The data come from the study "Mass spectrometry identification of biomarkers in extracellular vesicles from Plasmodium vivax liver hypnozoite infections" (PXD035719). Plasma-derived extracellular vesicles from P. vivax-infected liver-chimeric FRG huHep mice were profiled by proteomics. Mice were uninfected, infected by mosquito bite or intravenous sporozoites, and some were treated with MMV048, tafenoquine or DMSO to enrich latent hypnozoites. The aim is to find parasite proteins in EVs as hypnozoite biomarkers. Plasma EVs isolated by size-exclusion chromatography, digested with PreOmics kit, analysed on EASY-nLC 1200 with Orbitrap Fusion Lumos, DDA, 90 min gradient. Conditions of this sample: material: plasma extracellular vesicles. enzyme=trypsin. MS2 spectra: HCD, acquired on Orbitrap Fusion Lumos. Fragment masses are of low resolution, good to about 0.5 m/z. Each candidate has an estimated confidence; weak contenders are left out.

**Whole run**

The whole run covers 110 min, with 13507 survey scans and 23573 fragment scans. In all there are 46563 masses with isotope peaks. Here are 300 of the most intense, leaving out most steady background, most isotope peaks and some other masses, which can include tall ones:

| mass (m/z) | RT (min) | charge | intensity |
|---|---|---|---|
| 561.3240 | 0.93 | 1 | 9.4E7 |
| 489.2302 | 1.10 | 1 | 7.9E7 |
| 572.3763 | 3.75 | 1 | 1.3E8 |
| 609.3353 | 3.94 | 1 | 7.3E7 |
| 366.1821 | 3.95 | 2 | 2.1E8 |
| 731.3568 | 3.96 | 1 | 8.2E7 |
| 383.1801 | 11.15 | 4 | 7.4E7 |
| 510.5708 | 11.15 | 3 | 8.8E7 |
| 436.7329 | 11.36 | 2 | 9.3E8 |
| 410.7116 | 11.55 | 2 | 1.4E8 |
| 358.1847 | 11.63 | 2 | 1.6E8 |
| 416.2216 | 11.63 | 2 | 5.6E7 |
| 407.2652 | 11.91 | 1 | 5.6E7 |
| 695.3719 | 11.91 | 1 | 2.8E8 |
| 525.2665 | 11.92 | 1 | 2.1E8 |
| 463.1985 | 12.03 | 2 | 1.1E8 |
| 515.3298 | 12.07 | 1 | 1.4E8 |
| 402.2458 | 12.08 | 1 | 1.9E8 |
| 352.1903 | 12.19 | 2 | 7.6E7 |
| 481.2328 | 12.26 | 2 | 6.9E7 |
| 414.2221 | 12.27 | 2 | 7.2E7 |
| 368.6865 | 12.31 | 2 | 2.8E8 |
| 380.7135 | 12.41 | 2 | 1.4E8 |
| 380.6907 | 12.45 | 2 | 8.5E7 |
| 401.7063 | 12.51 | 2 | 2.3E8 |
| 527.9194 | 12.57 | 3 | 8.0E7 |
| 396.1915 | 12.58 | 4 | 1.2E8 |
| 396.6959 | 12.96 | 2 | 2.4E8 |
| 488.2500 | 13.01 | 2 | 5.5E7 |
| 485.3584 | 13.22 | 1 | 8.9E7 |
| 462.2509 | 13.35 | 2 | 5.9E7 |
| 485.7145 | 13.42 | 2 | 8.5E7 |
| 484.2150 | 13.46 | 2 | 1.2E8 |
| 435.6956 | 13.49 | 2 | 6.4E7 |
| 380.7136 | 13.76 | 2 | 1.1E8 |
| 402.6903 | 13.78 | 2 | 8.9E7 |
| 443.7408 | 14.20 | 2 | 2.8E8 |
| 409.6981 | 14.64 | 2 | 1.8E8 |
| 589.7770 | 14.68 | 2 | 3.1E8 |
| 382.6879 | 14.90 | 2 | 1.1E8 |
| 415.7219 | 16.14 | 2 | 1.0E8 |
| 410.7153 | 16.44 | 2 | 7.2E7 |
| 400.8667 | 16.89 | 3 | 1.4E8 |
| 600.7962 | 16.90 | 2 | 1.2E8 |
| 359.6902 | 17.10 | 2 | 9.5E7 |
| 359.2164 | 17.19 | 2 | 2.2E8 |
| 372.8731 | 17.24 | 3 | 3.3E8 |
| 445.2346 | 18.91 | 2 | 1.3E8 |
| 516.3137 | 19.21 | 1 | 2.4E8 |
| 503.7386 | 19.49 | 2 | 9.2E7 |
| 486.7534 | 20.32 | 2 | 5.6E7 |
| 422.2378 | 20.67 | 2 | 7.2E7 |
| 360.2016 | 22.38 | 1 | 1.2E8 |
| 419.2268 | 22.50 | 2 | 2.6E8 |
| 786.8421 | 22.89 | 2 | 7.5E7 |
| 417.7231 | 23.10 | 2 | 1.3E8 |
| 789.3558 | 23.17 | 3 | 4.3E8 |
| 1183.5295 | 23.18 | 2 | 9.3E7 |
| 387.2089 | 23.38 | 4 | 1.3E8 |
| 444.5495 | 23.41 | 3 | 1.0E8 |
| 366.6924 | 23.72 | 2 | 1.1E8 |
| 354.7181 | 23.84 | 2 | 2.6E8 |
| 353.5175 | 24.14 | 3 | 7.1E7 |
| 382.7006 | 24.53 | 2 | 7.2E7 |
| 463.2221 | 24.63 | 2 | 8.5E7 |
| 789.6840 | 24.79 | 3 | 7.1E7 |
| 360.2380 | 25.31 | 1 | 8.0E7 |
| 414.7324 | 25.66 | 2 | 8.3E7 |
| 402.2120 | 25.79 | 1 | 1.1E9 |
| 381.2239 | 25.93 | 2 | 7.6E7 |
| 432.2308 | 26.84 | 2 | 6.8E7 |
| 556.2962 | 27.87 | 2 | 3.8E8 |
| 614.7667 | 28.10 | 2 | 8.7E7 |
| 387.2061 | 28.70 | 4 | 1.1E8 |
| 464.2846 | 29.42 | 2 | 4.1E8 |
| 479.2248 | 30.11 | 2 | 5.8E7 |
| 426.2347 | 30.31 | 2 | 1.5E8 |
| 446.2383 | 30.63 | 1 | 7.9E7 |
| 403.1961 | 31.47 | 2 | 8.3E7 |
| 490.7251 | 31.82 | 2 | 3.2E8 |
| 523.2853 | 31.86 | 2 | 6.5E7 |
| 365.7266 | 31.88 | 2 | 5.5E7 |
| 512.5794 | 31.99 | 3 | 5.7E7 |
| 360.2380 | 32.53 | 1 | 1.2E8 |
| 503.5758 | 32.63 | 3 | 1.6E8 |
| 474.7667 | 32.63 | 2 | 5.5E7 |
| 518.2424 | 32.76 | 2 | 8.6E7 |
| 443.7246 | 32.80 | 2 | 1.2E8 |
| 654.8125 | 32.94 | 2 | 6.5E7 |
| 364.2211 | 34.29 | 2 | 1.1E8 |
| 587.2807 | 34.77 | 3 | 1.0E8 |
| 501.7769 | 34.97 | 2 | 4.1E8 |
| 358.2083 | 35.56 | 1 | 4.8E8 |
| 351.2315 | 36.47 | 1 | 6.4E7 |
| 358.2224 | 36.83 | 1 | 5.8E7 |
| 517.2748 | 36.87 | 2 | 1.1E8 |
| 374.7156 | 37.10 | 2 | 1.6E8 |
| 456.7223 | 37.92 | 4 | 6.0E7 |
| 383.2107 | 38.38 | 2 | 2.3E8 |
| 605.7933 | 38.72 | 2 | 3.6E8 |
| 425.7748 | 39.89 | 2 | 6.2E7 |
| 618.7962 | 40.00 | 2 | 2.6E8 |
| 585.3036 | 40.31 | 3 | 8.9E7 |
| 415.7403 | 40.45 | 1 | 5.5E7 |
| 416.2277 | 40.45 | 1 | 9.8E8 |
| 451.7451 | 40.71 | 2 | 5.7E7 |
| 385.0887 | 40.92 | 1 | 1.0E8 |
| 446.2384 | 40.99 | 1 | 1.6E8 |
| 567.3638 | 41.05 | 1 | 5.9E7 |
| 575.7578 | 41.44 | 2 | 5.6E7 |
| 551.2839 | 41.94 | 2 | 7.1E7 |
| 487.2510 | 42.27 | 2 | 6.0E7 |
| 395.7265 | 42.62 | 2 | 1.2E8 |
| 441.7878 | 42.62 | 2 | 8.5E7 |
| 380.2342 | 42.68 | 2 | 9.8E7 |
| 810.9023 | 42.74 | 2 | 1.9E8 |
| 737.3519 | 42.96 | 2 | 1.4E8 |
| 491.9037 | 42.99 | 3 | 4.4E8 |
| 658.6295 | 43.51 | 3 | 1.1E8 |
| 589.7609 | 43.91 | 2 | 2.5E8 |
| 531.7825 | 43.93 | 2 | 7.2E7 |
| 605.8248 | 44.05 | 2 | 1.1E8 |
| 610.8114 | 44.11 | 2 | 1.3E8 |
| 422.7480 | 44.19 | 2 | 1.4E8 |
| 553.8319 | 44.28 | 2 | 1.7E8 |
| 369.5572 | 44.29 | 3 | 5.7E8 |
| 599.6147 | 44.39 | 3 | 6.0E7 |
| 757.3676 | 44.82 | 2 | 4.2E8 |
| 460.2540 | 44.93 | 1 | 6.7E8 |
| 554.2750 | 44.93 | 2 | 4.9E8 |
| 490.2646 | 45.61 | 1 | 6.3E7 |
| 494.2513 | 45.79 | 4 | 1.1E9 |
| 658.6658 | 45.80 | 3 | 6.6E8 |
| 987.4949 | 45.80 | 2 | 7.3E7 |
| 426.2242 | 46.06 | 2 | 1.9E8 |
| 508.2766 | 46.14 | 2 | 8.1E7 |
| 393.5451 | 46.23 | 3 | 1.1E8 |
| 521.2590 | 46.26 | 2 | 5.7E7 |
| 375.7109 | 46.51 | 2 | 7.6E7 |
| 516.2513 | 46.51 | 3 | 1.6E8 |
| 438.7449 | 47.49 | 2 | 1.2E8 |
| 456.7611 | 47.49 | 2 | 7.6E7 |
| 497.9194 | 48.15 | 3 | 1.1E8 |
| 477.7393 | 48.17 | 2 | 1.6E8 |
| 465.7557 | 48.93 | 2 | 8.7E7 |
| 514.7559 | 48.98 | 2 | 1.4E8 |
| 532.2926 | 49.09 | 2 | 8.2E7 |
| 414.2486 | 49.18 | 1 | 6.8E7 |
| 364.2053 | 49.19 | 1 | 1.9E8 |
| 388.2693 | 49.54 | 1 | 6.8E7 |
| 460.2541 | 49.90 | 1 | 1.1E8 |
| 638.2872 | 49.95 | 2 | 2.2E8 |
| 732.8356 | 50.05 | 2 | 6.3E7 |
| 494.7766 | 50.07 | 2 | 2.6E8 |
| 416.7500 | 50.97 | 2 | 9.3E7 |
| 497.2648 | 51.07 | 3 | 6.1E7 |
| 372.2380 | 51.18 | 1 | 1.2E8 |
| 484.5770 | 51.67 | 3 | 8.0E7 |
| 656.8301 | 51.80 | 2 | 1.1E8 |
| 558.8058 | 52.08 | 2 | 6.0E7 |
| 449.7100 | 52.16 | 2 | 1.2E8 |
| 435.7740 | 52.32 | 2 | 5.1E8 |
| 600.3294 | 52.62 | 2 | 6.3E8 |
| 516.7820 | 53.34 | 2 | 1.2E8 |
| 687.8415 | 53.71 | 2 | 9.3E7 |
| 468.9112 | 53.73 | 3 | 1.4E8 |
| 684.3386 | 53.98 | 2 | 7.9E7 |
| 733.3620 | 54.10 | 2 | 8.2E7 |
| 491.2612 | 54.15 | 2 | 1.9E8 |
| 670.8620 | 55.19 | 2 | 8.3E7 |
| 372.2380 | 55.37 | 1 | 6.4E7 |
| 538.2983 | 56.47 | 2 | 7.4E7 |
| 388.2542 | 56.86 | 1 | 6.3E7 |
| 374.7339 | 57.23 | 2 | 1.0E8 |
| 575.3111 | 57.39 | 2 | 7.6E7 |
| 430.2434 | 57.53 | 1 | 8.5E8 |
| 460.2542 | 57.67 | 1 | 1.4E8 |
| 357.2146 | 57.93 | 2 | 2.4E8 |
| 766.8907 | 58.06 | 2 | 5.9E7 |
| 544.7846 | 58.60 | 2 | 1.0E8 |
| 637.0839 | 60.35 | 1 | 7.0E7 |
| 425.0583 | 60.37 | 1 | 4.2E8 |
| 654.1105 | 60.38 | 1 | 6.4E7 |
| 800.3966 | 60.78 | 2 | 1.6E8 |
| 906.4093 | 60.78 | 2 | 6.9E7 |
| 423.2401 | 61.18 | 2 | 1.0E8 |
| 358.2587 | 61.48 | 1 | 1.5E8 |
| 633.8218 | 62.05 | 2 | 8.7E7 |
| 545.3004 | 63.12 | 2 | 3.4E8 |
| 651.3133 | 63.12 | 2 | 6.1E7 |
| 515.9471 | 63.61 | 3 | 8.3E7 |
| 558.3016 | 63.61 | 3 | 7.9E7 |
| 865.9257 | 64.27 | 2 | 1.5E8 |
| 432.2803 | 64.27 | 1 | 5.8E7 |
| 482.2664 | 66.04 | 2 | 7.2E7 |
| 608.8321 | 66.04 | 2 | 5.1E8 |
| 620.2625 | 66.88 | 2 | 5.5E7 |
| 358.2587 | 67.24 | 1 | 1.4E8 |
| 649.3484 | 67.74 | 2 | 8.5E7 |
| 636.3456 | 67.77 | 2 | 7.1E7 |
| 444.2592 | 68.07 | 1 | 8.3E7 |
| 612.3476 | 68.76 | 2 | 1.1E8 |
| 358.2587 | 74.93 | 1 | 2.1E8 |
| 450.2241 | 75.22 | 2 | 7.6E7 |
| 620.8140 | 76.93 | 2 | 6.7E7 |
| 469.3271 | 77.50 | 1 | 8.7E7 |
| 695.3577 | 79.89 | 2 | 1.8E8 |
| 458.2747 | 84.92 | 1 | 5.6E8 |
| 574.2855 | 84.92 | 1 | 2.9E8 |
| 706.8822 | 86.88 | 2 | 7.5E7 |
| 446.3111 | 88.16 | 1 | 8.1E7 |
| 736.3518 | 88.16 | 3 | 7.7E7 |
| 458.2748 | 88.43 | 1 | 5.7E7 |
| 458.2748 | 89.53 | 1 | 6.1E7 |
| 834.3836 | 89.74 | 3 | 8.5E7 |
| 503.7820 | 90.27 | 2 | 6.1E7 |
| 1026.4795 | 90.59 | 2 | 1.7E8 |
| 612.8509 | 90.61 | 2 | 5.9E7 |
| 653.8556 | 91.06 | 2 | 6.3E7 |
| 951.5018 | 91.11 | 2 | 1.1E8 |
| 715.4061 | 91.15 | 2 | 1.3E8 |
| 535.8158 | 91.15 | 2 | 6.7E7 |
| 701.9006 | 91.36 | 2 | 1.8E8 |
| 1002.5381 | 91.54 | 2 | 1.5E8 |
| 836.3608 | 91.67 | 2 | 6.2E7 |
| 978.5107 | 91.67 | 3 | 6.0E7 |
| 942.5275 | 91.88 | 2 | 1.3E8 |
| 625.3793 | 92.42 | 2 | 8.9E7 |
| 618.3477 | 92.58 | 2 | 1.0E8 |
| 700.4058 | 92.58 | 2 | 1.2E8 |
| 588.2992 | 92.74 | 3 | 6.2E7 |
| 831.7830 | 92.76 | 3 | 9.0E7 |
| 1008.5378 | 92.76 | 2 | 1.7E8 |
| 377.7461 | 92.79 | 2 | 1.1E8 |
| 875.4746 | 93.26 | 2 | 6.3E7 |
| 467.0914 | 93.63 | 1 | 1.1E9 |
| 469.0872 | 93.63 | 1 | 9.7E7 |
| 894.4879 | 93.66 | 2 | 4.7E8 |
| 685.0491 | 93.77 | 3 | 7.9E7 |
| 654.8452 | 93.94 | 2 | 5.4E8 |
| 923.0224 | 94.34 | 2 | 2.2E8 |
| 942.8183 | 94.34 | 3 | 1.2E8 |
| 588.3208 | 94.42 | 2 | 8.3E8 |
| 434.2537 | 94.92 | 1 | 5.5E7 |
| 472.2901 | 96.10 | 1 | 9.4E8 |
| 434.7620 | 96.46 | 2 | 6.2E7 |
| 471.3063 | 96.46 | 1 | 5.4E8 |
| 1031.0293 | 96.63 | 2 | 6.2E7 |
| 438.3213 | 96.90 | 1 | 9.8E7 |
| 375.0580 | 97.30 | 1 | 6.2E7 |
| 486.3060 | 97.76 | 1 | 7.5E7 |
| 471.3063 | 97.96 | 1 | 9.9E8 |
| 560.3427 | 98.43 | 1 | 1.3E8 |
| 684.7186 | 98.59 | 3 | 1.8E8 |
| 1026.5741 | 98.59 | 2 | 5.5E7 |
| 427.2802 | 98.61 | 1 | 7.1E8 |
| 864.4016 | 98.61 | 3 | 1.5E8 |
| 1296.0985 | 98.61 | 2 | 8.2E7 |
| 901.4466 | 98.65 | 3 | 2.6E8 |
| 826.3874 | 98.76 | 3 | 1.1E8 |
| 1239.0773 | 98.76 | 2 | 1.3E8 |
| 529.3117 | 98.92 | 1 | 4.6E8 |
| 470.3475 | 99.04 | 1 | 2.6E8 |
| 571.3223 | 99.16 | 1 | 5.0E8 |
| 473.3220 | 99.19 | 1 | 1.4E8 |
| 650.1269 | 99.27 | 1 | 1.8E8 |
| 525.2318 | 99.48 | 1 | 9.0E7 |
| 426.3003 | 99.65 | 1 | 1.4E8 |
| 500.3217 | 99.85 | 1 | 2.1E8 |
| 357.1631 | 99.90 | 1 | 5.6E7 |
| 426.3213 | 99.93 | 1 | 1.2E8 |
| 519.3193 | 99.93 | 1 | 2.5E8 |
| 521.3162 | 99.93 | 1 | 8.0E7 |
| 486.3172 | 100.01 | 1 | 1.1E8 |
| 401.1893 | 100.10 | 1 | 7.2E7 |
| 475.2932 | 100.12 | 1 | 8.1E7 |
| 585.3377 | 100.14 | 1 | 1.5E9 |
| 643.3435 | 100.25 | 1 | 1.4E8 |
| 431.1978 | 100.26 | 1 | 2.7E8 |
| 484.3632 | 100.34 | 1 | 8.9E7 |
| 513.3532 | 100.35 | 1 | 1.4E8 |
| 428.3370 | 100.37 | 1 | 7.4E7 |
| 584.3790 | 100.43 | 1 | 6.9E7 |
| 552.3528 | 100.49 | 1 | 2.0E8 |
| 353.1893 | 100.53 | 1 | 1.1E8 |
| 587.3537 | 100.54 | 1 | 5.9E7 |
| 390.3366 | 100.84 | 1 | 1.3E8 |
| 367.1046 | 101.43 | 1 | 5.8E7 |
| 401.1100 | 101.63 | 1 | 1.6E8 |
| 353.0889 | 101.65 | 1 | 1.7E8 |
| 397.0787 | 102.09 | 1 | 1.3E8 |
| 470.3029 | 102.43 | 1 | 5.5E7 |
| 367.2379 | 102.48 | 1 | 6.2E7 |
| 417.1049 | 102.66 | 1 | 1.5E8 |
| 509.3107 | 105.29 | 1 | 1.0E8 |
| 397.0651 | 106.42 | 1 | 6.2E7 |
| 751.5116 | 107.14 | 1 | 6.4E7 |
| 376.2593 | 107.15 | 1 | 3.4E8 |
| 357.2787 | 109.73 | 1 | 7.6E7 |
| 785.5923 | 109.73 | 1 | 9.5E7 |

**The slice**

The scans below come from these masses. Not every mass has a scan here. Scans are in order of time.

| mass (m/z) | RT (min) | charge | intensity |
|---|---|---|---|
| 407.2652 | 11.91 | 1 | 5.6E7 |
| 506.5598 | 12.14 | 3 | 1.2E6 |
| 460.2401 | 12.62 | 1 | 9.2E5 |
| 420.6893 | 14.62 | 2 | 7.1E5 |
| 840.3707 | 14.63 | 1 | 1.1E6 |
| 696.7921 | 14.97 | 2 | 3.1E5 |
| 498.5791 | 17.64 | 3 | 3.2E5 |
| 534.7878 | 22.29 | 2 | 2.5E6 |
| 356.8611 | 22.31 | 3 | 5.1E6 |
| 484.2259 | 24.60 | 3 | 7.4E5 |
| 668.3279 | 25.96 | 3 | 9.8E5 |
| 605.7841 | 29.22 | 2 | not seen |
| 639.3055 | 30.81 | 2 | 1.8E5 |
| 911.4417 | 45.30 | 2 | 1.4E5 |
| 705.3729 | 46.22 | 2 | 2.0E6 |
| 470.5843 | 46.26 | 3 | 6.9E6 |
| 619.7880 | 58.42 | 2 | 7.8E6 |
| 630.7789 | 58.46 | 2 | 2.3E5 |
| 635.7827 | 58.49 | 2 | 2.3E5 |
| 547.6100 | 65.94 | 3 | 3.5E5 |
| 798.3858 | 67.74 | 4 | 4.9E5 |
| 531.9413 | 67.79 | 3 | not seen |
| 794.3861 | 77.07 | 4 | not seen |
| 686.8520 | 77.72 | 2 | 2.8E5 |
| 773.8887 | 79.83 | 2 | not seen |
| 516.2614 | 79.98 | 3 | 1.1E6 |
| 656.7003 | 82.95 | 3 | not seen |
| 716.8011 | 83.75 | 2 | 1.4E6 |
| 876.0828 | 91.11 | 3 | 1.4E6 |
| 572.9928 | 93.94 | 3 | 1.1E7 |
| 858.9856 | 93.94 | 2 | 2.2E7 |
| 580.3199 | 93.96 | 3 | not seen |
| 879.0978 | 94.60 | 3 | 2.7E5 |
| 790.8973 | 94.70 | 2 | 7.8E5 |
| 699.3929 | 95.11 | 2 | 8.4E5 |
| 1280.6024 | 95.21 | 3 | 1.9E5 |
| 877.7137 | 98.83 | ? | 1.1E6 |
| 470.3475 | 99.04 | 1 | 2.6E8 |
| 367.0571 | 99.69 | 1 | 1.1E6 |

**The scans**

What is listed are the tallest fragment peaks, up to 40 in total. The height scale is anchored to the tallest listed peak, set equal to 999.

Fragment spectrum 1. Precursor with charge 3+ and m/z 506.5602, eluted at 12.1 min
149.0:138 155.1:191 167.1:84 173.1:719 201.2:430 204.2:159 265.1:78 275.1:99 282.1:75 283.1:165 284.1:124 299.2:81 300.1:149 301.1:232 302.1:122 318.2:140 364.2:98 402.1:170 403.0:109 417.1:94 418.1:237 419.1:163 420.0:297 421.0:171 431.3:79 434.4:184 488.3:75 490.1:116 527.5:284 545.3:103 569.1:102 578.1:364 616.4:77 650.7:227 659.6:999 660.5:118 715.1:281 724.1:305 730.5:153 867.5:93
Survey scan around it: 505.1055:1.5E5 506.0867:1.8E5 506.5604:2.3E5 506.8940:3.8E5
Possible sequences:
1. AEM(diox)TGEHNANLNGK | 90%
Peak labels: 173.1 is a2; 201.2 is b2; 204.2 is y2; 300.1 is y3-H2O; 301.1 is y3-NH3; 318.2 is y3; 364.2 is b3; 431.3 is y4; 434.4 is y8++; 527.5 is y10++; 545.3 is y5; 578.1 is y11++; 616.4 is y6; 659.6 is y12++; 724.1 is y13++; 730.5 is y7; 867.5 is y8

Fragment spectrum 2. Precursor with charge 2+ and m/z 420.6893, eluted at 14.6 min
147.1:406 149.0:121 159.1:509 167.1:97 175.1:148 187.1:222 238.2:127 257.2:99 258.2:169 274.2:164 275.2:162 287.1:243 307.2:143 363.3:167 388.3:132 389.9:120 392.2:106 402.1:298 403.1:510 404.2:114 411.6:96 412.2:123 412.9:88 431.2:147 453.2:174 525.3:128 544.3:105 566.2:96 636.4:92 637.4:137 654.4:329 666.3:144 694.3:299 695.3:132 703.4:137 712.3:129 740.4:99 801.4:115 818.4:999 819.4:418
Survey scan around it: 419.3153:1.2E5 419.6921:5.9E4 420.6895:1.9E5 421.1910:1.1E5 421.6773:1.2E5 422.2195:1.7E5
Possible sequences:
1. DAEDLQK + a sodium ion in place of a proton (+21.982 Da) (site open) | 90%
Peak labels: 147.1 is y1; 159.1 is a2; 187.1 is b2; 257.2 is y2-H2O; 258.2 is y2-NH3; 275.2 is y2; 363.3 is y6++; 388.3 is y3; 411.6 is parent-H2O++; 453.2 is b4; 525.3 is y4; 566.2 is b5; 636.4 is y5-H2O; 637.4 is y5-NH3; 654.4 is y5; 666.3 is a6; 694.3 is b6; 695.3 is b6 iso1

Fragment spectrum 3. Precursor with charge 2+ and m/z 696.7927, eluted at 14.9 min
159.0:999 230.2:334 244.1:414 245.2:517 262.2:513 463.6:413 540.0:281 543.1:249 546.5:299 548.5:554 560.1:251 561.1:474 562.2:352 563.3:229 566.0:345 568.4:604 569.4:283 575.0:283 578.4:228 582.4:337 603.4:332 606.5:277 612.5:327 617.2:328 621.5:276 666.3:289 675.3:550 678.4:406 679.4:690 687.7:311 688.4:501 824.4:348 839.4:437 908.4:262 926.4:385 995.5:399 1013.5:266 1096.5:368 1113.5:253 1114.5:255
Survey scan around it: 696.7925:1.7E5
Possible sequences:
1. QQNSHGGFSSTQD | 60%
Peak labels: 262.2 is y2; 578.4 is b5-NH3; 666.3 is y6-H2O; 687.7 is parent-H2O++; 1013.5 is b10-NH3; 1113.5 is b11-H2O; 1114.5 is b11-NH3

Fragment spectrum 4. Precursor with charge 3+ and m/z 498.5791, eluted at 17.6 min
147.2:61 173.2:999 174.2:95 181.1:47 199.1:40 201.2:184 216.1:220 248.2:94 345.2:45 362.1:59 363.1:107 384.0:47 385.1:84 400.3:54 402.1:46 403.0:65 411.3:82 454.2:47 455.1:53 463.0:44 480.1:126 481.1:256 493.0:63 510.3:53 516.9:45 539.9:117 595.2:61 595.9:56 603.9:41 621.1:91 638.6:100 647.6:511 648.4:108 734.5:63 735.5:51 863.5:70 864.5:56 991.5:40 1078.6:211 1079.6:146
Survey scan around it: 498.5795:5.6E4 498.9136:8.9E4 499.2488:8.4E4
Possible sequences:
1. SISQSQESHVYTK | 99%
Peak labels: 147.2 is y1; 173.2 is a2; 201.2 is b2; 248.2 is y2; 411.3 is y3; 510.3 is y4; 539.9 is y9++; 603.9 is y10++; 638.6 is y11-H2O++; 647.6 is y11++; 734.5 is y6; 863.5 is y7; 991.5 is y8; 1078.6 is y9; 1079.6 is y9 iso1

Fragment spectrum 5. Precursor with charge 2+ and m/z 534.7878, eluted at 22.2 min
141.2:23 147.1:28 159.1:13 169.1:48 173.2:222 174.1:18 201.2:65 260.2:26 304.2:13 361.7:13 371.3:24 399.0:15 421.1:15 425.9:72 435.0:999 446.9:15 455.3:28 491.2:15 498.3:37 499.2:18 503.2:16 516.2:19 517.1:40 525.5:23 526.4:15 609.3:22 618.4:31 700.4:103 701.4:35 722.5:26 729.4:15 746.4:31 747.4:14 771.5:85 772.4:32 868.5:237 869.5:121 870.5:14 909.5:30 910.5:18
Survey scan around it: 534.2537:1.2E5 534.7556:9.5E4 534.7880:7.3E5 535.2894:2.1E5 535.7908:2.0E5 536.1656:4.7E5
Possible sequences:
1. SLPASDTHLK | 99%
Peak labels: 147.1 is y1; 173.2 is a2; 201.2 is b2; 260.2 is y2; 425.9 is y8-H2O++; 435.0 is y8++; 498.3 is y4; 700.4 is y6; 701.4 is y6 iso1; 771.5 is y7; 772.4 is y7 iso1; 868.5 is y8; 869.5 is y8 iso1

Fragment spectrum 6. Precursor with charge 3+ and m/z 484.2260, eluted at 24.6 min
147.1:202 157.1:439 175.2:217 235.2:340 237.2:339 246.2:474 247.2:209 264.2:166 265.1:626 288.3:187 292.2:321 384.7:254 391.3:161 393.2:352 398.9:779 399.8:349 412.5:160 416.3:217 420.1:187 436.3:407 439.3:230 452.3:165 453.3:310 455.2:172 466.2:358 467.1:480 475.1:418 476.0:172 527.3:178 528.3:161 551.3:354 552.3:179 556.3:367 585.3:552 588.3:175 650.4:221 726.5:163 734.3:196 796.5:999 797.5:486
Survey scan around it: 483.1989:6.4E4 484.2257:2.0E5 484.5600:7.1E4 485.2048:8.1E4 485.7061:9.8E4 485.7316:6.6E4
Possible sequences:
1. TM(diox)QYVPNSHDVK | 90%
Peak labels: 147.1 is y1; 237.2 is a2; 246.2 is y2; 265.1 is b2; 393.2 is b3; 398.9 is y7++; 439.3 is y8-H2O++; 556.3 is b4; 585.3 is y5; 734.3 is b6-H2O; 796.5 is y7; 797.5 is y7 iso1

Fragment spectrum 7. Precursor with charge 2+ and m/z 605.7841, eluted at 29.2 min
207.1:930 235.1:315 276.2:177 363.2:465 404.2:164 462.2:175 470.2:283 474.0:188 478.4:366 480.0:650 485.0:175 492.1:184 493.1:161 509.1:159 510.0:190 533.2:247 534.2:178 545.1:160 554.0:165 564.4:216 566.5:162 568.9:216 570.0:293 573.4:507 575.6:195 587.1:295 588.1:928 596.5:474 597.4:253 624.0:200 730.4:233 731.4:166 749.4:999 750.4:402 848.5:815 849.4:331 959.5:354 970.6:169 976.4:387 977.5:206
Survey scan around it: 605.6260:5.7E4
Possible sequences:
1. SFQVSEEQEK | 99%
Peak labels: 207.1 is a2; 235.1 is b2; 276.2 is y2; 363.2 is b3; 404.2 is y3; 462.2 is b4; 533.2 is y4; 596.5 is parent-H2O++; 749.4 is y6; 750.4 is y6 iso1; 848.5 is y7; 849.4 is y7 iso1; 976.4 is y8; 977.5 is y8 iso1

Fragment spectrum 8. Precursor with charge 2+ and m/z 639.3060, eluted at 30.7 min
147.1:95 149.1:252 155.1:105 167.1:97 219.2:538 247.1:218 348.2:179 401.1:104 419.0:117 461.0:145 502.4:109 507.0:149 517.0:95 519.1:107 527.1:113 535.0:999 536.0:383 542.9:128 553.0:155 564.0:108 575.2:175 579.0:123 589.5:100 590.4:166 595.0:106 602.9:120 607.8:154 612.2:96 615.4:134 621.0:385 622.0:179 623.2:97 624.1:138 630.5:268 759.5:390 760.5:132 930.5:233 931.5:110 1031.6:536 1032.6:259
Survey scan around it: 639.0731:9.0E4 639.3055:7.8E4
Possible sequences:
1. M(ox)VTGNPASDEIK | 65%
Peak labels: 147.1 is y1; 219.2 is a2; 247.1 is b2; 348.2 is b3; 519.1 is b5; 630.5 is parent-H2O++; 759.5 is y7; 760.5 is y7 iso1; 930.5 is y9; 931.5 is y9 iso1; 1031.6 is y10; 1032.6 is y10 iso1

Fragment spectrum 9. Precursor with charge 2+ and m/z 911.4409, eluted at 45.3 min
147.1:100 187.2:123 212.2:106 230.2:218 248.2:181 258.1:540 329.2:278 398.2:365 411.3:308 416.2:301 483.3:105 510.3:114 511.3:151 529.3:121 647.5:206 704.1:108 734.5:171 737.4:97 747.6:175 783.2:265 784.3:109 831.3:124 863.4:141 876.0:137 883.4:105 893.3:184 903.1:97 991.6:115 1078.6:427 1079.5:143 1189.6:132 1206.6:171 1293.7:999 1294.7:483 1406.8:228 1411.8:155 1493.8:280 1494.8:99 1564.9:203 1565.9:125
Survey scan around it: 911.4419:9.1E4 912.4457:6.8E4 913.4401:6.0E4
Relative to scan 4, this peptide measures about 328.15 Da heavier. Shared peaks include scan 4's y1, y2, y3, y4, y6, y7, y8 and y9. Moved by the same mass, divided by the ion's charge: that scan's b2 to 529.3 (b5 here), y9++ to 704.1 (y12++ here).
Possible sequences:
1. AWASISQSQESHVYTK | 99%
Peak labels: 147.1 is y1; 230.2 is a2 or y2-H2O; 248.2 is y2; 258.1 is b2; 329.2 is b3; 398.2 is b4-H2O; 411.3 is y3; 416.2 is b4; 510.3 is y4; 511.3 is b5-H2O; 529.3 is b5; 647.5 is y5 or y11++; 704.1 is y12++; 734.5 is y6; 747.6 is y13++; 783.2 is y14++; 863.4 is y7; 876.0 is y15++; 991.6 is y8; 1078.6 is y9; 1079.5 is y9 iso1; 1189.6 is y10-NH3; 1206.6 is y10; 1293.7 is y11; 1294.7 is y11 iso1; 1406.8 is y12; 1411.8 is b13; 1493.8 is y13; 1494.8 is y13 iso1; 1564.9 is y14; 1565.9 is y14 iso1

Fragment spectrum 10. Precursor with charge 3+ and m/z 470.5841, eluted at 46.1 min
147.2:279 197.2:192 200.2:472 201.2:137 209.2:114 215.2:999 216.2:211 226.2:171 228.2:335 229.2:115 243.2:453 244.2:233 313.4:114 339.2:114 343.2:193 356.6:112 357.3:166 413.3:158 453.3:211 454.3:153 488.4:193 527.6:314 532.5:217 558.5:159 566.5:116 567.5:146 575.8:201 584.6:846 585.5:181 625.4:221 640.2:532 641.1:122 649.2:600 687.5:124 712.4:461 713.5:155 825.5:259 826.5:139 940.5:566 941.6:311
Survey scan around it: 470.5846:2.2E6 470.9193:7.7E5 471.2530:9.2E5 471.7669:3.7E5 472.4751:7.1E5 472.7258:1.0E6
Possible sequences:
1. LENLDLSHNNLK | 99%
Peak labels: 147.2 is y1; 215.2 is a2; 243.2 is b2; 313.4 is y5++; 339.2 is b3-H2O; 413.3 is y7++; 488.4 is y4; 527.6 is y9++; 575.8 is b10++; 584.6 is y10++; 625.4 is y5; 649.2 is y11++; 712.4 is y6; 713.5 is y6 iso1; 825.5 is y7; 826.5 is y7 iso1; 940.5 is y8; 941.6 is y8 iso1

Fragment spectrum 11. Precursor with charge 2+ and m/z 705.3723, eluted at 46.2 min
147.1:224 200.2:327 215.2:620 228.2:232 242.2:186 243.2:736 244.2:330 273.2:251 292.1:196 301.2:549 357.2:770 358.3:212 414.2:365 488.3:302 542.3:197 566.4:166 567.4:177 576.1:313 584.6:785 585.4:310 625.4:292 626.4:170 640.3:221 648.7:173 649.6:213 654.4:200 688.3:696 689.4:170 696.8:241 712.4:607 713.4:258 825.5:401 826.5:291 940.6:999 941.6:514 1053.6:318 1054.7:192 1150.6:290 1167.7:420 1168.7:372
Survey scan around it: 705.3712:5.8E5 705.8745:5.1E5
The same neutral mass as scan 10, in a different charge state and at about the same time. Shared peaks include scan 10's b2, y1, y4, y5, y6, y7, y8 and y10++.
Possible sequences:
1. LENLDLSHNNLK | 99%
Peak labels: 147.1 is y1; 215.2 is a2; 242.2 is y2-H2O; 243.2 is b2; 357.2 is b3; 358.3 is b3 iso1; 488.3 is y4; 567.4 is b5-H2O; 584.6 is y10++; 625.4 is y5; 712.4 is y6; 713.4 is y6 iso1; 825.5 is y7; 940.6 is y8; 941.6 is y8 iso1; 1053.6 is y9; 1054.7 is y9 iso1; 1150.6 is b10; 1167.7 is y10; 1168.7 is y10 iso1

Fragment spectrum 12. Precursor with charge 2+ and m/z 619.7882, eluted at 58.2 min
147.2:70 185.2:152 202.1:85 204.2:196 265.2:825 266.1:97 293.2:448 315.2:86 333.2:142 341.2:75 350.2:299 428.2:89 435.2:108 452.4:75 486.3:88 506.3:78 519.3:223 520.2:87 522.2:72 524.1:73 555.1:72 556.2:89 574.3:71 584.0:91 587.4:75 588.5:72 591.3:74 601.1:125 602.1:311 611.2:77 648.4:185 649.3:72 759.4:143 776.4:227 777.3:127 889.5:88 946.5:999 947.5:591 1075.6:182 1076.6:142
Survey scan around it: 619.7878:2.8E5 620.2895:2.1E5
Possible sequences:
1. YEGLQEWEGK | 99%
Peak labels: 147.2 is y1; 204.2 is y2; 265.2 is a2; 293.2 is b2; 315.2 is y3-H2O; 333.2 is y3; 350.2 is b3; 435.2 is a4; 519.3 is y4; 520.2 is y4 iso1; 574.3 is b5-NH3; 591.3 is b5; 648.4 is y5; 649.3 is y5 iso1; 759.4 is y6-NH3; 776.4 is y6; 777.3 is y6 iso1; 889.5 is y7; 946.5 is y8; 947.5 is y8 iso1; 1075.6 is y9; 1076.6 is y9 iso1

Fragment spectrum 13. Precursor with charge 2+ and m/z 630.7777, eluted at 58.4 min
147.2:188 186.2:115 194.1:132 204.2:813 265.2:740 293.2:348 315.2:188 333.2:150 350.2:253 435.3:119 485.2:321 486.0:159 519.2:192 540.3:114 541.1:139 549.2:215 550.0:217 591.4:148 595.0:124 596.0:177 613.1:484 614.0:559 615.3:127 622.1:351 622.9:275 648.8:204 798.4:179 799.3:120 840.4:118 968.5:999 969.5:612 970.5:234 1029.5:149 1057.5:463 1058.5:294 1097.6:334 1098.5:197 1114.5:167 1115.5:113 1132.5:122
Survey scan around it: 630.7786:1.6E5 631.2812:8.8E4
Compared with scan 12, this peptide measures about 21.98 Da heavier. Shared peaks include scan 12's b2, b3, b5, y1, y2, y3 and y4. Shifted by that mass: scan 12's y6 to 798.4, y8 to 968.5, y9 to 1097.6.
Possible sequences:
1. YEGLQEWEGK and a sodium ion in place of a proton (+21.982 Da), position not fixed by the fragments | 90%
Peak labels: 147.2 is y1; 186.2 is y2-H2O; 204.2 is y2; 265.2 is a2; 293.2 is b2; 315.2 is y3-H2O; 333.2 is y3; 350.2 is b3; 435.3 is a4; 485.2 is y8++; 519.2 is y4; 540.3 is y9-H2O++; 549.2 is y9++; 591.4 is b5; 622.1 is parent-H2O++; 798.4 is y6; 968.5 is y8; 969.5 is y8 iso1; 1029.5 is a8; 1057.5 is b8; 1058.5 is b8 iso1; 1097.6 is y9; 1098.5 is y9 iso1; 1114.5 is b9; 1115.5 is b9 iso1

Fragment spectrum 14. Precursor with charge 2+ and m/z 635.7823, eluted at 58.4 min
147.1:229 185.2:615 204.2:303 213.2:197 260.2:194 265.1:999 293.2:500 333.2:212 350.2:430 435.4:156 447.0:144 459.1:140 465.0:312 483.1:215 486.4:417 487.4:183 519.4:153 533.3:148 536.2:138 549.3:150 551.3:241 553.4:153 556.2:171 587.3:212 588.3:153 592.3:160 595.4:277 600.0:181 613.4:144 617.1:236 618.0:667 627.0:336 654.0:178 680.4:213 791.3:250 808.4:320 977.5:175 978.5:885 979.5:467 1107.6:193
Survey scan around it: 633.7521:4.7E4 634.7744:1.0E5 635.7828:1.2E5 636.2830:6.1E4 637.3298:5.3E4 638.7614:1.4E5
Relative to scan 12, the neutral mass is about 31.99 Da heavier. Recurring here: that scan's b2, b3, y1, y2 and y3. Moved by the same mass: that scan's y4 to 551.3, y5 to 680.4, y6 to 808.4, y8 to 978.5, y9 to 1107.6.
Possible sequences:
1. YEGLQEW(diox)EGK | 90%
Peak labels: 147.1 is y1; 204.2 is y2; 265.1 is a2; 293.2 is b2; 333.2 is y3; 350.2 is b3; 533.3 is y4-H2O; 551.3 is y4; 627.0 is parent-H2O++; 680.4 is y5; 791.3 is y6-NH3; 808.4 is y6; 978.5 is y8; 979.5 is y8 iso1; 1107.6 is y9

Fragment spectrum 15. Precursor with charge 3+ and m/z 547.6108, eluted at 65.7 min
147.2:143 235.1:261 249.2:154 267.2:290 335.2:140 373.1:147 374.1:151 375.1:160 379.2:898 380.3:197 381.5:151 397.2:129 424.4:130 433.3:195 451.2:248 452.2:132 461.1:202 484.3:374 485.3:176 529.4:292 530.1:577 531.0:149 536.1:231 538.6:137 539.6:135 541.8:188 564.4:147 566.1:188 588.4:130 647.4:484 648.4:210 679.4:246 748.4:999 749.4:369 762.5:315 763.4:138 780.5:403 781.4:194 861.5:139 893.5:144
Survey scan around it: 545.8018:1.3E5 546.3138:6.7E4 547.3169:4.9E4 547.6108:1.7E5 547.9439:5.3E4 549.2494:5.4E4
Possible sequences:
1. EHIALDTLTYSSYK | 99%
Peak labels: 147.2 is y1; 249.2 is b2-H2O; 267.2 is b2; 397.2 is y3; 433.3 is b4-H2O; 451.2 is b4; 484.3 is y4; 541.8 is parent-H2O+++; 564.4 is b5; 647.4 is y5; 648.4 is y5 iso1; 679.4 is b6; 748.4 is y6; 749.4 is y6 iso1; 762.5 is b7-H2O; 763.4 is b7-H2O iso1; 780.5 is b7; 781.4 is b7 iso1; 861.5 is y7; 893.5 is b8

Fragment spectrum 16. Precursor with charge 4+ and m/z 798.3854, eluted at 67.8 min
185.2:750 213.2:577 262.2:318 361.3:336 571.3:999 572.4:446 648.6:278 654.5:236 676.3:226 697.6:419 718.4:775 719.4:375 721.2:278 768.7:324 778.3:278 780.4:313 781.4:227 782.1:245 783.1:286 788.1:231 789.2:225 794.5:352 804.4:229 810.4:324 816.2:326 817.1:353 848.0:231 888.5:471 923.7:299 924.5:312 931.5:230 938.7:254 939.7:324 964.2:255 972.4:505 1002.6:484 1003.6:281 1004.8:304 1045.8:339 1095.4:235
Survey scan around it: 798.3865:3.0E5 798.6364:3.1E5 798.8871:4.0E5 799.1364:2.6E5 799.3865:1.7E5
Possible sequences:
1. VLVDHFGYTTDGKHEQDM(ox)VNGIM(ox)PIVDK | 90%
Peak labels: 185.2 is a2; 213.2 is b2; 262.2 is y2; 361.3 is y3; 571.3 is y5; 572.4 is y5 iso1; 648.6 is y17+++ or b17+++; 697.6 is b18+++; 718.4 is y6; 719.4 is y6 iso1; 768.7 is b20+++; 888.5 is y8; 931.5 is b8; 972.4 is y17++ or b17++; 1002.6 is y9; 1003.6 is y9 iso1; 1045.8 is b18++; 1095.4 is b19++

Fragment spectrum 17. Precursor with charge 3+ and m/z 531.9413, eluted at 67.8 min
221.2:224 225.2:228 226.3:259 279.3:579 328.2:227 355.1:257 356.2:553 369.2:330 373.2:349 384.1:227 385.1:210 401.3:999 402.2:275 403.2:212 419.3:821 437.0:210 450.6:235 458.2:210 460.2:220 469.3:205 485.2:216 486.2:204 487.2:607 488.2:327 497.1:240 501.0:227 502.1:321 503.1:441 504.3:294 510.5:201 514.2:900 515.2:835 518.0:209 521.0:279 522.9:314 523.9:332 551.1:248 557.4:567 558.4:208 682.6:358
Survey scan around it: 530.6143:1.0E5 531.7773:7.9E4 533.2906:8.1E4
Possible sequences: none found

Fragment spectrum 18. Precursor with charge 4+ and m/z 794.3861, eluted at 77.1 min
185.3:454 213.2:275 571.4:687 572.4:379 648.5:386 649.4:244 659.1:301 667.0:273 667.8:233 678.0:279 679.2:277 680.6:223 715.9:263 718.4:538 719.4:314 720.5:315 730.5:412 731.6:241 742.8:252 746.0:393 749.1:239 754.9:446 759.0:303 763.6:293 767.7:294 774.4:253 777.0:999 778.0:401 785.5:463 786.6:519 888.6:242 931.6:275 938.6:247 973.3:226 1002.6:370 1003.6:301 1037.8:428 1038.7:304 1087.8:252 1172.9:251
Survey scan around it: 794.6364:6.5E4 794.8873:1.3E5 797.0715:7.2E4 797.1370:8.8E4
Relative to scan 16, this peptide measures about 16.00 Da lighter. Recurring here: that scan's b2, b8, y5, y6, y8 and y9. Moved by the same mass, divided by the ion's charge: that scan's b18++ to 1037.8.
Possible sequences:
1. VLVDHFGYTTDGKHEQDMVNGIM(ox)PIVDK | 90%
Peak labels: 185.3 is a2; 213.2 is b2; 571.4 is y5; 648.5 is b17+++; 718.4 is y6; 719.4 is y6 iso1; 749.1 is y20+++; 777.0 is b14-H2O++; 888.6 is y8; 931.6 is b8; 1002.6 is y9; 1003.6 is y9 iso1; 1037.8 is b18++; 1172.9 is b21++

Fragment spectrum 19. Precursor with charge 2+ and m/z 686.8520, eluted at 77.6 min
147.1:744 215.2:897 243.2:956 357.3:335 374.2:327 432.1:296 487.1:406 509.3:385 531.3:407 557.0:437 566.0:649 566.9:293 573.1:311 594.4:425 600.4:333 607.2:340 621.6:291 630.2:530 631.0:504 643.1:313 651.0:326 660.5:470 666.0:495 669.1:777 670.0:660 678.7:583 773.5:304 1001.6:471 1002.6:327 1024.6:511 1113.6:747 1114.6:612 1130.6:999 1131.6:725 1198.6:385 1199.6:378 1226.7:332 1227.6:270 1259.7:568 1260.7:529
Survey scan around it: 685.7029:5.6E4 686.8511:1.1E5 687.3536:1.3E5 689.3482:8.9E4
Possible sequences: unidentified

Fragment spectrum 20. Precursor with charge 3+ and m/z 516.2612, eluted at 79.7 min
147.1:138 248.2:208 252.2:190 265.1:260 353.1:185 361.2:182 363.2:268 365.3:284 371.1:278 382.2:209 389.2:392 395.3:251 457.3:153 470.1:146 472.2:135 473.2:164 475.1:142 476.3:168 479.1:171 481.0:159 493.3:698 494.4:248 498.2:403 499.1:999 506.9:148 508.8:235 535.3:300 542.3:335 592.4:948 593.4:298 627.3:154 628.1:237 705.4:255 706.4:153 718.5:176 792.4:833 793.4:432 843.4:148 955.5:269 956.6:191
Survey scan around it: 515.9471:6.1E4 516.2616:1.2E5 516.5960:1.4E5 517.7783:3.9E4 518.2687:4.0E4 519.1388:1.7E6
Possible sequences:
1. NHLQVYSYFFTK | 99%
Peak labels: 147.1 is y1; 248.2 is y2; 252.2 is b2; 365.3 is b3; 395.3 is y3; 476.3 is b4-NH3; 493.3 is b4; 494.4 is b4 iso1; 542.3 is y4; 592.4 is b5; 593.4 is b5 iso1; 705.4 is y5; 706.4 is y5 iso1; 792.4 is y6; 793.4 is y6 iso1; 955.5 is y7; 956.6 is y7 iso1

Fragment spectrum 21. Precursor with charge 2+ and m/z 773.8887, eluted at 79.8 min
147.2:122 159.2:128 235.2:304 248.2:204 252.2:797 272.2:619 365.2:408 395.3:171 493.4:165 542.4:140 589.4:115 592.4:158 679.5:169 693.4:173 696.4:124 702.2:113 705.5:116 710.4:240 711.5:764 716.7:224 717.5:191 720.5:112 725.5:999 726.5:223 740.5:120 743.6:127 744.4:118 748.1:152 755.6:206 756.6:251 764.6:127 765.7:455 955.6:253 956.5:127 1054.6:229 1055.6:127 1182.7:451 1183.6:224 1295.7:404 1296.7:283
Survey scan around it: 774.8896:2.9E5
The same neutral mass as scan 20, at another charge and at about the same time. Recurring here: scan 20's b4, b5, y1, y2, y3, y4, y5 and y7.
Possible sequences:
1. NHLQVYSYFFTK | 99%
Peak labels: 147.2 is y1; 235.2 is b2-NH3; 248.2 is y2; 252.2 is b2; 365.2 is b3; 395.3 is y3; 493.4 is b4; 542.4 is y4; 592.4 is b5; 705.5 is y5; 755.6 is b6; 955.6 is y7; 956.5 is y7 iso1; 1054.6 is y8; 1055.6 is y8 iso1; 1182.7 is y9; 1183.6 is y9 iso1; 1295.7 is y10; 1296.7 is y10 iso1

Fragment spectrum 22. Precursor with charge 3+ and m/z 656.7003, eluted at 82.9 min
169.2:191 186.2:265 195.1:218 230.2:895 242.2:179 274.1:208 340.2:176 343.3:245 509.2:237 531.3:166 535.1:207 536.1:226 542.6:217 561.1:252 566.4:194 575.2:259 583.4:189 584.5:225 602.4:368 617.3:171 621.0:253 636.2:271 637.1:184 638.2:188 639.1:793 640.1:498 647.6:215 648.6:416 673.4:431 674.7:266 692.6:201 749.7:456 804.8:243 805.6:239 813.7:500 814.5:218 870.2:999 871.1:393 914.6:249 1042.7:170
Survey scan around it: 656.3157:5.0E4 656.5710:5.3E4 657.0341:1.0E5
Possible sequences:
1. TQIQNIDIQQLAAEVKR | 99%
Peak labels: 230.2 is b2; 343.3 is b3; 531.3 is y4; 584.5 is y5-H2O; 602.4 is y5; 636.2 is y11++; 648.6 is b11++; 673.4 is y6; 692.6 is y12++; 749.7 is y13++; 813.7 is y14++; 870.2 is y15++; 914.6 is y8; 1042.7 is y9

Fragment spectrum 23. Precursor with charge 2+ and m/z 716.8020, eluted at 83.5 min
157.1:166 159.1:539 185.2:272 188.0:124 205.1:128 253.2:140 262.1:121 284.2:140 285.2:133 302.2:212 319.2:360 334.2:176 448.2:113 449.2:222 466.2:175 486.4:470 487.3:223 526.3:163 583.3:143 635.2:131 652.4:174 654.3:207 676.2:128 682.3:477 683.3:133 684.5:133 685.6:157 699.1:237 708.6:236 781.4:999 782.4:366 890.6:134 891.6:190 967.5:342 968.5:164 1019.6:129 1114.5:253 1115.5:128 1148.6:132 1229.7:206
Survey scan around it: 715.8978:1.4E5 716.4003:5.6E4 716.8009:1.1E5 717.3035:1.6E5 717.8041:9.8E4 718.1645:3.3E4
Possible sequences:
1. HGTDDGVVWM(ox)NW | 99%
Peak labels: 159.1 is Imm-W; 205.1 is y1; 302.2 is y2-NH3; 319.2 is y2; 448.2 is y3-H2O; 449.2 is y3-NH3; 466.2 is y3; 526.3 is b5; 583.3 is b6; 635.2 is y4-NH3; 652.4 is y4; 654.3 is a7; 682.3 is b7; 683.3 is b7 iso1; 781.4 is b8; 782.4 is b8 iso1; 967.5 is b9; 968.5 is b9 iso1; 1114.5 is b10; 1115.5 is b10 iso1

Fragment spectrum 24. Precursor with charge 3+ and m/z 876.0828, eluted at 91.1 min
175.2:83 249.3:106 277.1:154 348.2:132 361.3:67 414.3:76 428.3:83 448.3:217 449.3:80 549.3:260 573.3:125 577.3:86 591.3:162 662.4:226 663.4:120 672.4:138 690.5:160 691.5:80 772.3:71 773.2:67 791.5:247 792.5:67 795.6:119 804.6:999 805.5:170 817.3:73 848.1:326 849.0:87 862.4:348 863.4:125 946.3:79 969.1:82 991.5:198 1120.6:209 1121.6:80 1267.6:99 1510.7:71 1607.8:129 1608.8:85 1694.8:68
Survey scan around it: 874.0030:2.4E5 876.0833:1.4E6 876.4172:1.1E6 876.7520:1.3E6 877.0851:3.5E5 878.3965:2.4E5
Possible sequences:
1. LYAATAVIESPGGEM(ox)EEAELTSWR | 99%
Peak labels: 175.2 is y1; 249.3 is a2; 277.1 is b2; 348.2 is b3; 361.3 is y2; 448.3 is y3; 449.3 is y3 iso1; 549.3 is y4; 573.3 is b6-H2O; 591.3 is b6; 662.4 is y5; 663.4 is y5 iso1; 672.4 is b7-H2O; 690.5 is b7; 691.5 is b7 iso1; 791.5 is y6; 792.5 is y6 iso1; 795.6 is y14-H2O++; 804.6 is y14++; 848.1 is y15++; 862.4 is y7; 863.4 is y7 iso1; 969.1 is y17++; 991.5 is y8; 1120.6 is y9; 1121.6 is y9 iso1; 1267.6 is y10; 1510.7 is y13; 1607.8 is y14; 1608.8 is y14 iso1; 1694.8 is y15

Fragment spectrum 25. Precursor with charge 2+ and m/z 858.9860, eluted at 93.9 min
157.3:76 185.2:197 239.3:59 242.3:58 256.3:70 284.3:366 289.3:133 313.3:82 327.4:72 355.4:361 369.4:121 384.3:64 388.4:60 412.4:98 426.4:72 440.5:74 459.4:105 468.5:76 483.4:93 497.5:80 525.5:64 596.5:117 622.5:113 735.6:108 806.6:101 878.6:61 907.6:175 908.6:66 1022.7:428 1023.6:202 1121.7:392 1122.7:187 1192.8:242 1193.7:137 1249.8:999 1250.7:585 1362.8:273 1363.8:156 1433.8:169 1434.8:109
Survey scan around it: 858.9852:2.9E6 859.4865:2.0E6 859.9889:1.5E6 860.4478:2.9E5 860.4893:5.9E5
Possible sequences:
1. ALVALGAVDTALYAVGGR | 99%
Peak labels: 185.2 is b2; 256.3 is a3; 284.3 is b3; 289.3 is y3; 327.4 is a4; 355.4 is b4; 388.4 is y4; 440.5 is a5; 459.4 is y5; 468.5 is b5; 497.5 is a6; 525.5 is b6; 596.5 is b7; 622.5 is y6; 735.6 is y7; 806.6 is y8; 907.6 is y9; 908.6 is y9 iso1; 1022.7 is y10; 1023.6 is y10 iso1; 1121.7 is y11; 1122.7 is y11 iso1; 1192.8 is y12; 1193.7 is y12 iso1; 1249.8 is y13; 1250.7 is y13 iso1; 1362.8 is y14; 1363.8 is y14 iso1; 1433.8 is y15; 1434.8 is y15 iso1

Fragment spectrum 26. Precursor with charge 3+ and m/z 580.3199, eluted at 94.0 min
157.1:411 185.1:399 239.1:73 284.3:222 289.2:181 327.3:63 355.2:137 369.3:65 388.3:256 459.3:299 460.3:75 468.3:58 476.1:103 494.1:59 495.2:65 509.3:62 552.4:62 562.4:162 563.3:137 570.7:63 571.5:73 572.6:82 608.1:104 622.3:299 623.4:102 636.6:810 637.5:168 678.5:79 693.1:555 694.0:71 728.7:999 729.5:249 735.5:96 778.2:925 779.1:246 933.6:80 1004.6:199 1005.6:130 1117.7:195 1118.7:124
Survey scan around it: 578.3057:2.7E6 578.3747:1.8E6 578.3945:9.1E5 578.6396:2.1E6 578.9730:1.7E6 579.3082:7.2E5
Against scan 25, the neutral mass is about 21.98 Da heavier. The peaks in common include that scan's b3, b4, b5, y3, y4, y5, y6 and y7.
Possible sequences:
1. ALVALGAVDTALYAVGGR, carrying a sodium ion in place of a proton (+21.982 Da) at an undetermined site | 90%
Peak labels: 157.1 is y1-H2O or a2; 185.1 is b2; 284.3 is b3; 289.2 is y3; 327.3 is a4; 355.2 is b4; 388.3 is y4; 459.3 is y5; 460.3 is y5 iso1; 468.3 is b5; 572.6 is y11++; 608.1 is y12++; 622.3 is y6; 623.4 is y6 iso1; 636.6 is y13++; 678.5 is b8-NH3; 693.1 is y14++; 728.7 is y15++; 735.5 is y7; 778.2 is y16++; 933.6 is b10; 1004.6 is b11; 1005.6 is b11 iso1; 1117.7 is b12; 1118.7 is b12 iso1

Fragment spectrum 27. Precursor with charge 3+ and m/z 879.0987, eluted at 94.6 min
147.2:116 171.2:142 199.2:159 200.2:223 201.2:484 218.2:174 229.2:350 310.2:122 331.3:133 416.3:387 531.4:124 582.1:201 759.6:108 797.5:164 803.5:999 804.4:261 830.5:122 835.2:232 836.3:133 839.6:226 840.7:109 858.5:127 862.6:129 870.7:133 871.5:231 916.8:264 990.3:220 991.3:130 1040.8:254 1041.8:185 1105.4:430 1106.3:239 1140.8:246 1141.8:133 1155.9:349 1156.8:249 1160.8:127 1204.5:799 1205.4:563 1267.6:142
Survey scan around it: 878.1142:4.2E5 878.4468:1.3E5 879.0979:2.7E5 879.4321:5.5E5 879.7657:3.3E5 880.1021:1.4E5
Possible sequences:
1. VEPTETFYYIDDPNGLEVSIIAK plus a sodium ion in place of a proton (+21.982 Da), site not determined | 90%
Peak labels: 147.2 is y1; 200.2 is y2-H2O; 201.2 is a2; 218.2 is y2; 229.2 is b2; 331.3 is y3; 531.4 is y5; 759.6 is y7; 835.2 is y15++; 916.8 is y16++; 990.3 is y17++; 1040.8 is y18++; 1105.4 is y19++; 1140.8 is y11; 1141.8 is y11 iso1; 1155.9 is y20++; 1204.5 is y21++

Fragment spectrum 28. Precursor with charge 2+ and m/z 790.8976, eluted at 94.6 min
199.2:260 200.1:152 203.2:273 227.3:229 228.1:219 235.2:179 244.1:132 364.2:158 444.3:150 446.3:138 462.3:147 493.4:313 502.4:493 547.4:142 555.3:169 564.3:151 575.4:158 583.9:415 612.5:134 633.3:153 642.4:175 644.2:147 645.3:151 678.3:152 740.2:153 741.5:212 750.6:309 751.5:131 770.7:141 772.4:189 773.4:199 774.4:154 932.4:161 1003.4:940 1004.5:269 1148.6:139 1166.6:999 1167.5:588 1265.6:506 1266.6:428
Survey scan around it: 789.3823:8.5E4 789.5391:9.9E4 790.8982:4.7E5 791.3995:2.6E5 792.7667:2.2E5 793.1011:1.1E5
Possible sequences:
1. APSAEVEM(ox)TAYVLLA | 50%
2. APSAEVEM(ox)TAYVILA | 50%
The I/L forms fit the peaks equally well.
Peak labels under the best match: 203.2 is y2; 555.3 is b6; 750.6 is y7; 751.5 is y7 iso1; 932.4 is b9; 1003.4 is b10; 1004.5 is b10 iso1; 1148.6 is b11-H2O; 1166.6 is b11; 1167.5 is b11 iso1; 1265.6 is b12; 1266.6 is b12 iso1

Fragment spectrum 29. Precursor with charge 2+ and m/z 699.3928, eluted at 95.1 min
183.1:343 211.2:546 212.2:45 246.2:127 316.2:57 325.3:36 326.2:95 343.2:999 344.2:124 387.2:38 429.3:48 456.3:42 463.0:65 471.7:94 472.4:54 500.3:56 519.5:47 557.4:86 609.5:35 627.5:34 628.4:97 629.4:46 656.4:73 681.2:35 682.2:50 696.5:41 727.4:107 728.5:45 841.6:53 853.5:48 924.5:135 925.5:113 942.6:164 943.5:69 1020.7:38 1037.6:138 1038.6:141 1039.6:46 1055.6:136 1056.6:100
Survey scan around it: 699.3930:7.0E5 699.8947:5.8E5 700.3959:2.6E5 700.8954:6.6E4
Possible sequences:
1. APFALQVNTLPLN | 99%
Peak labels: 246.2 is y2; 316.2 is b3; 325.3 is y3-H2O; 326.2 is y3-NH3; 343.2 is y3; 387.2 is b4; 456.3 is y4; 472.4 is a5; 500.3 is b5; 557.4 is y5; 628.4 is b6; 629.4 is b6 iso1; 727.4 is b7; 728.5 is b7 iso1; 841.6 is b8; 924.5 is b9-H2O; 942.6 is b9; 943.5 is b9 iso1; 1037.6 is b10-H2O; 1038.6 is b10-NH3; 1039.6 is b10-NH3 iso1; 1055.6 is b10; 1056.6 is b10 iso1

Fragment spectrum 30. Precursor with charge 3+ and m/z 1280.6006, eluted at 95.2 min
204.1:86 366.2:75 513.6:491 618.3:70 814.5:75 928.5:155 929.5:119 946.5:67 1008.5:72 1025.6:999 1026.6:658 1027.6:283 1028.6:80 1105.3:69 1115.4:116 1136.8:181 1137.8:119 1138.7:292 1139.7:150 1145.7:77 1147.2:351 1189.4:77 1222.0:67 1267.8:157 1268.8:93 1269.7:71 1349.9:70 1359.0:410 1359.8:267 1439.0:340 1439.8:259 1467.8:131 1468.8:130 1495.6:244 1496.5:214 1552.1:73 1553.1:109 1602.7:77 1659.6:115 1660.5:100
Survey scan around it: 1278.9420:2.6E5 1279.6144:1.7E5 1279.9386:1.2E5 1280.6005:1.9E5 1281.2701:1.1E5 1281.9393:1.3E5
Possible sequences: no reliable match

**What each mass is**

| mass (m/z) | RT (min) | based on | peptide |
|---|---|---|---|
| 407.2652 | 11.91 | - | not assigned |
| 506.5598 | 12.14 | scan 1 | AEM(diox)TGEHNANLNGK |
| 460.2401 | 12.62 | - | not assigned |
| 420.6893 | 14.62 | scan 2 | DAEDLQK with a sodium ion in place of a proton (+21.982 Da); the site is not settled |
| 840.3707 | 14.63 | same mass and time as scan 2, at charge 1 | DAEDLQK plus a sodium ion in place of a proton (+21.982 Da), site not determined |
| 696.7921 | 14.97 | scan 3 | QQNSHGGFSSTQD (uncertain) |
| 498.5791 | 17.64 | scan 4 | SISQSQESHVYTK |
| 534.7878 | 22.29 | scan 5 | SLPASDTHLK |
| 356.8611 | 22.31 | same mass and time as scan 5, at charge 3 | SLPASDTHLK |
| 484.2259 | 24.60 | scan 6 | TM(diox)QYVPNSHDVK |
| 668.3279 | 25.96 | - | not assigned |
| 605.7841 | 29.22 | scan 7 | SFQVSEEQEK |
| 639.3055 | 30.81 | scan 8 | M(ox)VTGNPASDEIK (uncertain) |
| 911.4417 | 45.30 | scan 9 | AWASISQSQESHVYTK |
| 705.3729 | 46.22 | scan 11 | LENLDLSHNNLK |
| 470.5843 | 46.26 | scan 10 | LENLDLSHNNLK |
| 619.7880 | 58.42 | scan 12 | YEGLQEWEGK |
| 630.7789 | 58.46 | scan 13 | YEGLQEWEGK with a sodium ion in place of a proton (+21.982 Da) (unlocalised) |
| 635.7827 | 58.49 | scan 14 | YEGLQEW(diox)EGK |
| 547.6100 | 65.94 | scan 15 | EHIALDTLTYSSYK |
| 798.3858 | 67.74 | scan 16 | VLVDHFGYTTDGKHEQDM(ox)VNGIM(ox)PIVDK |
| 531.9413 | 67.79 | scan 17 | not assigned |
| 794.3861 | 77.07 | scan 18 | VLVDHFGYTTDGKHEQDMVNGIM(ox)PIVDK |
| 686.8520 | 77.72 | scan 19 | not assigned |
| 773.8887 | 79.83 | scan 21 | NHLQVYSYFFTK |
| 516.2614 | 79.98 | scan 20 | NHLQVYSYFFTK |
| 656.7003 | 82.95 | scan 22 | TQIQNIDIQQLAAEVKR |
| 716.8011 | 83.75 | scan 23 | HGTDDGVVWM(ox)NW |
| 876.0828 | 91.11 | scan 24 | LYAATAVIESPGGEM(ox)EEAELTSWR |
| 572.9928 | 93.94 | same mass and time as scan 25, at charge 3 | ALVALGAVDTALYAVGGR |
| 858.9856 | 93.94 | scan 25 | ALVALGAVDTALYAVGGR |
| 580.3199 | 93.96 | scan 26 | ALVALGAVDTALYAVGGR with a sodium ion in place of a proton (+21.982 Da); the site is not settled |
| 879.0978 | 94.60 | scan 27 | VEPTETFYYIDDPNGLEVSIIAK + a sodium ion in place of a proton (+21.982 Da) (site open) |
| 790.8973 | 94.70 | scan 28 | APSAEVEM(ox)TAYVLLA (I or L uncertain) |
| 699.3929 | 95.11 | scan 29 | APFALQVNTLPLN |
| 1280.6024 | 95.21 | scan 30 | not assigned |
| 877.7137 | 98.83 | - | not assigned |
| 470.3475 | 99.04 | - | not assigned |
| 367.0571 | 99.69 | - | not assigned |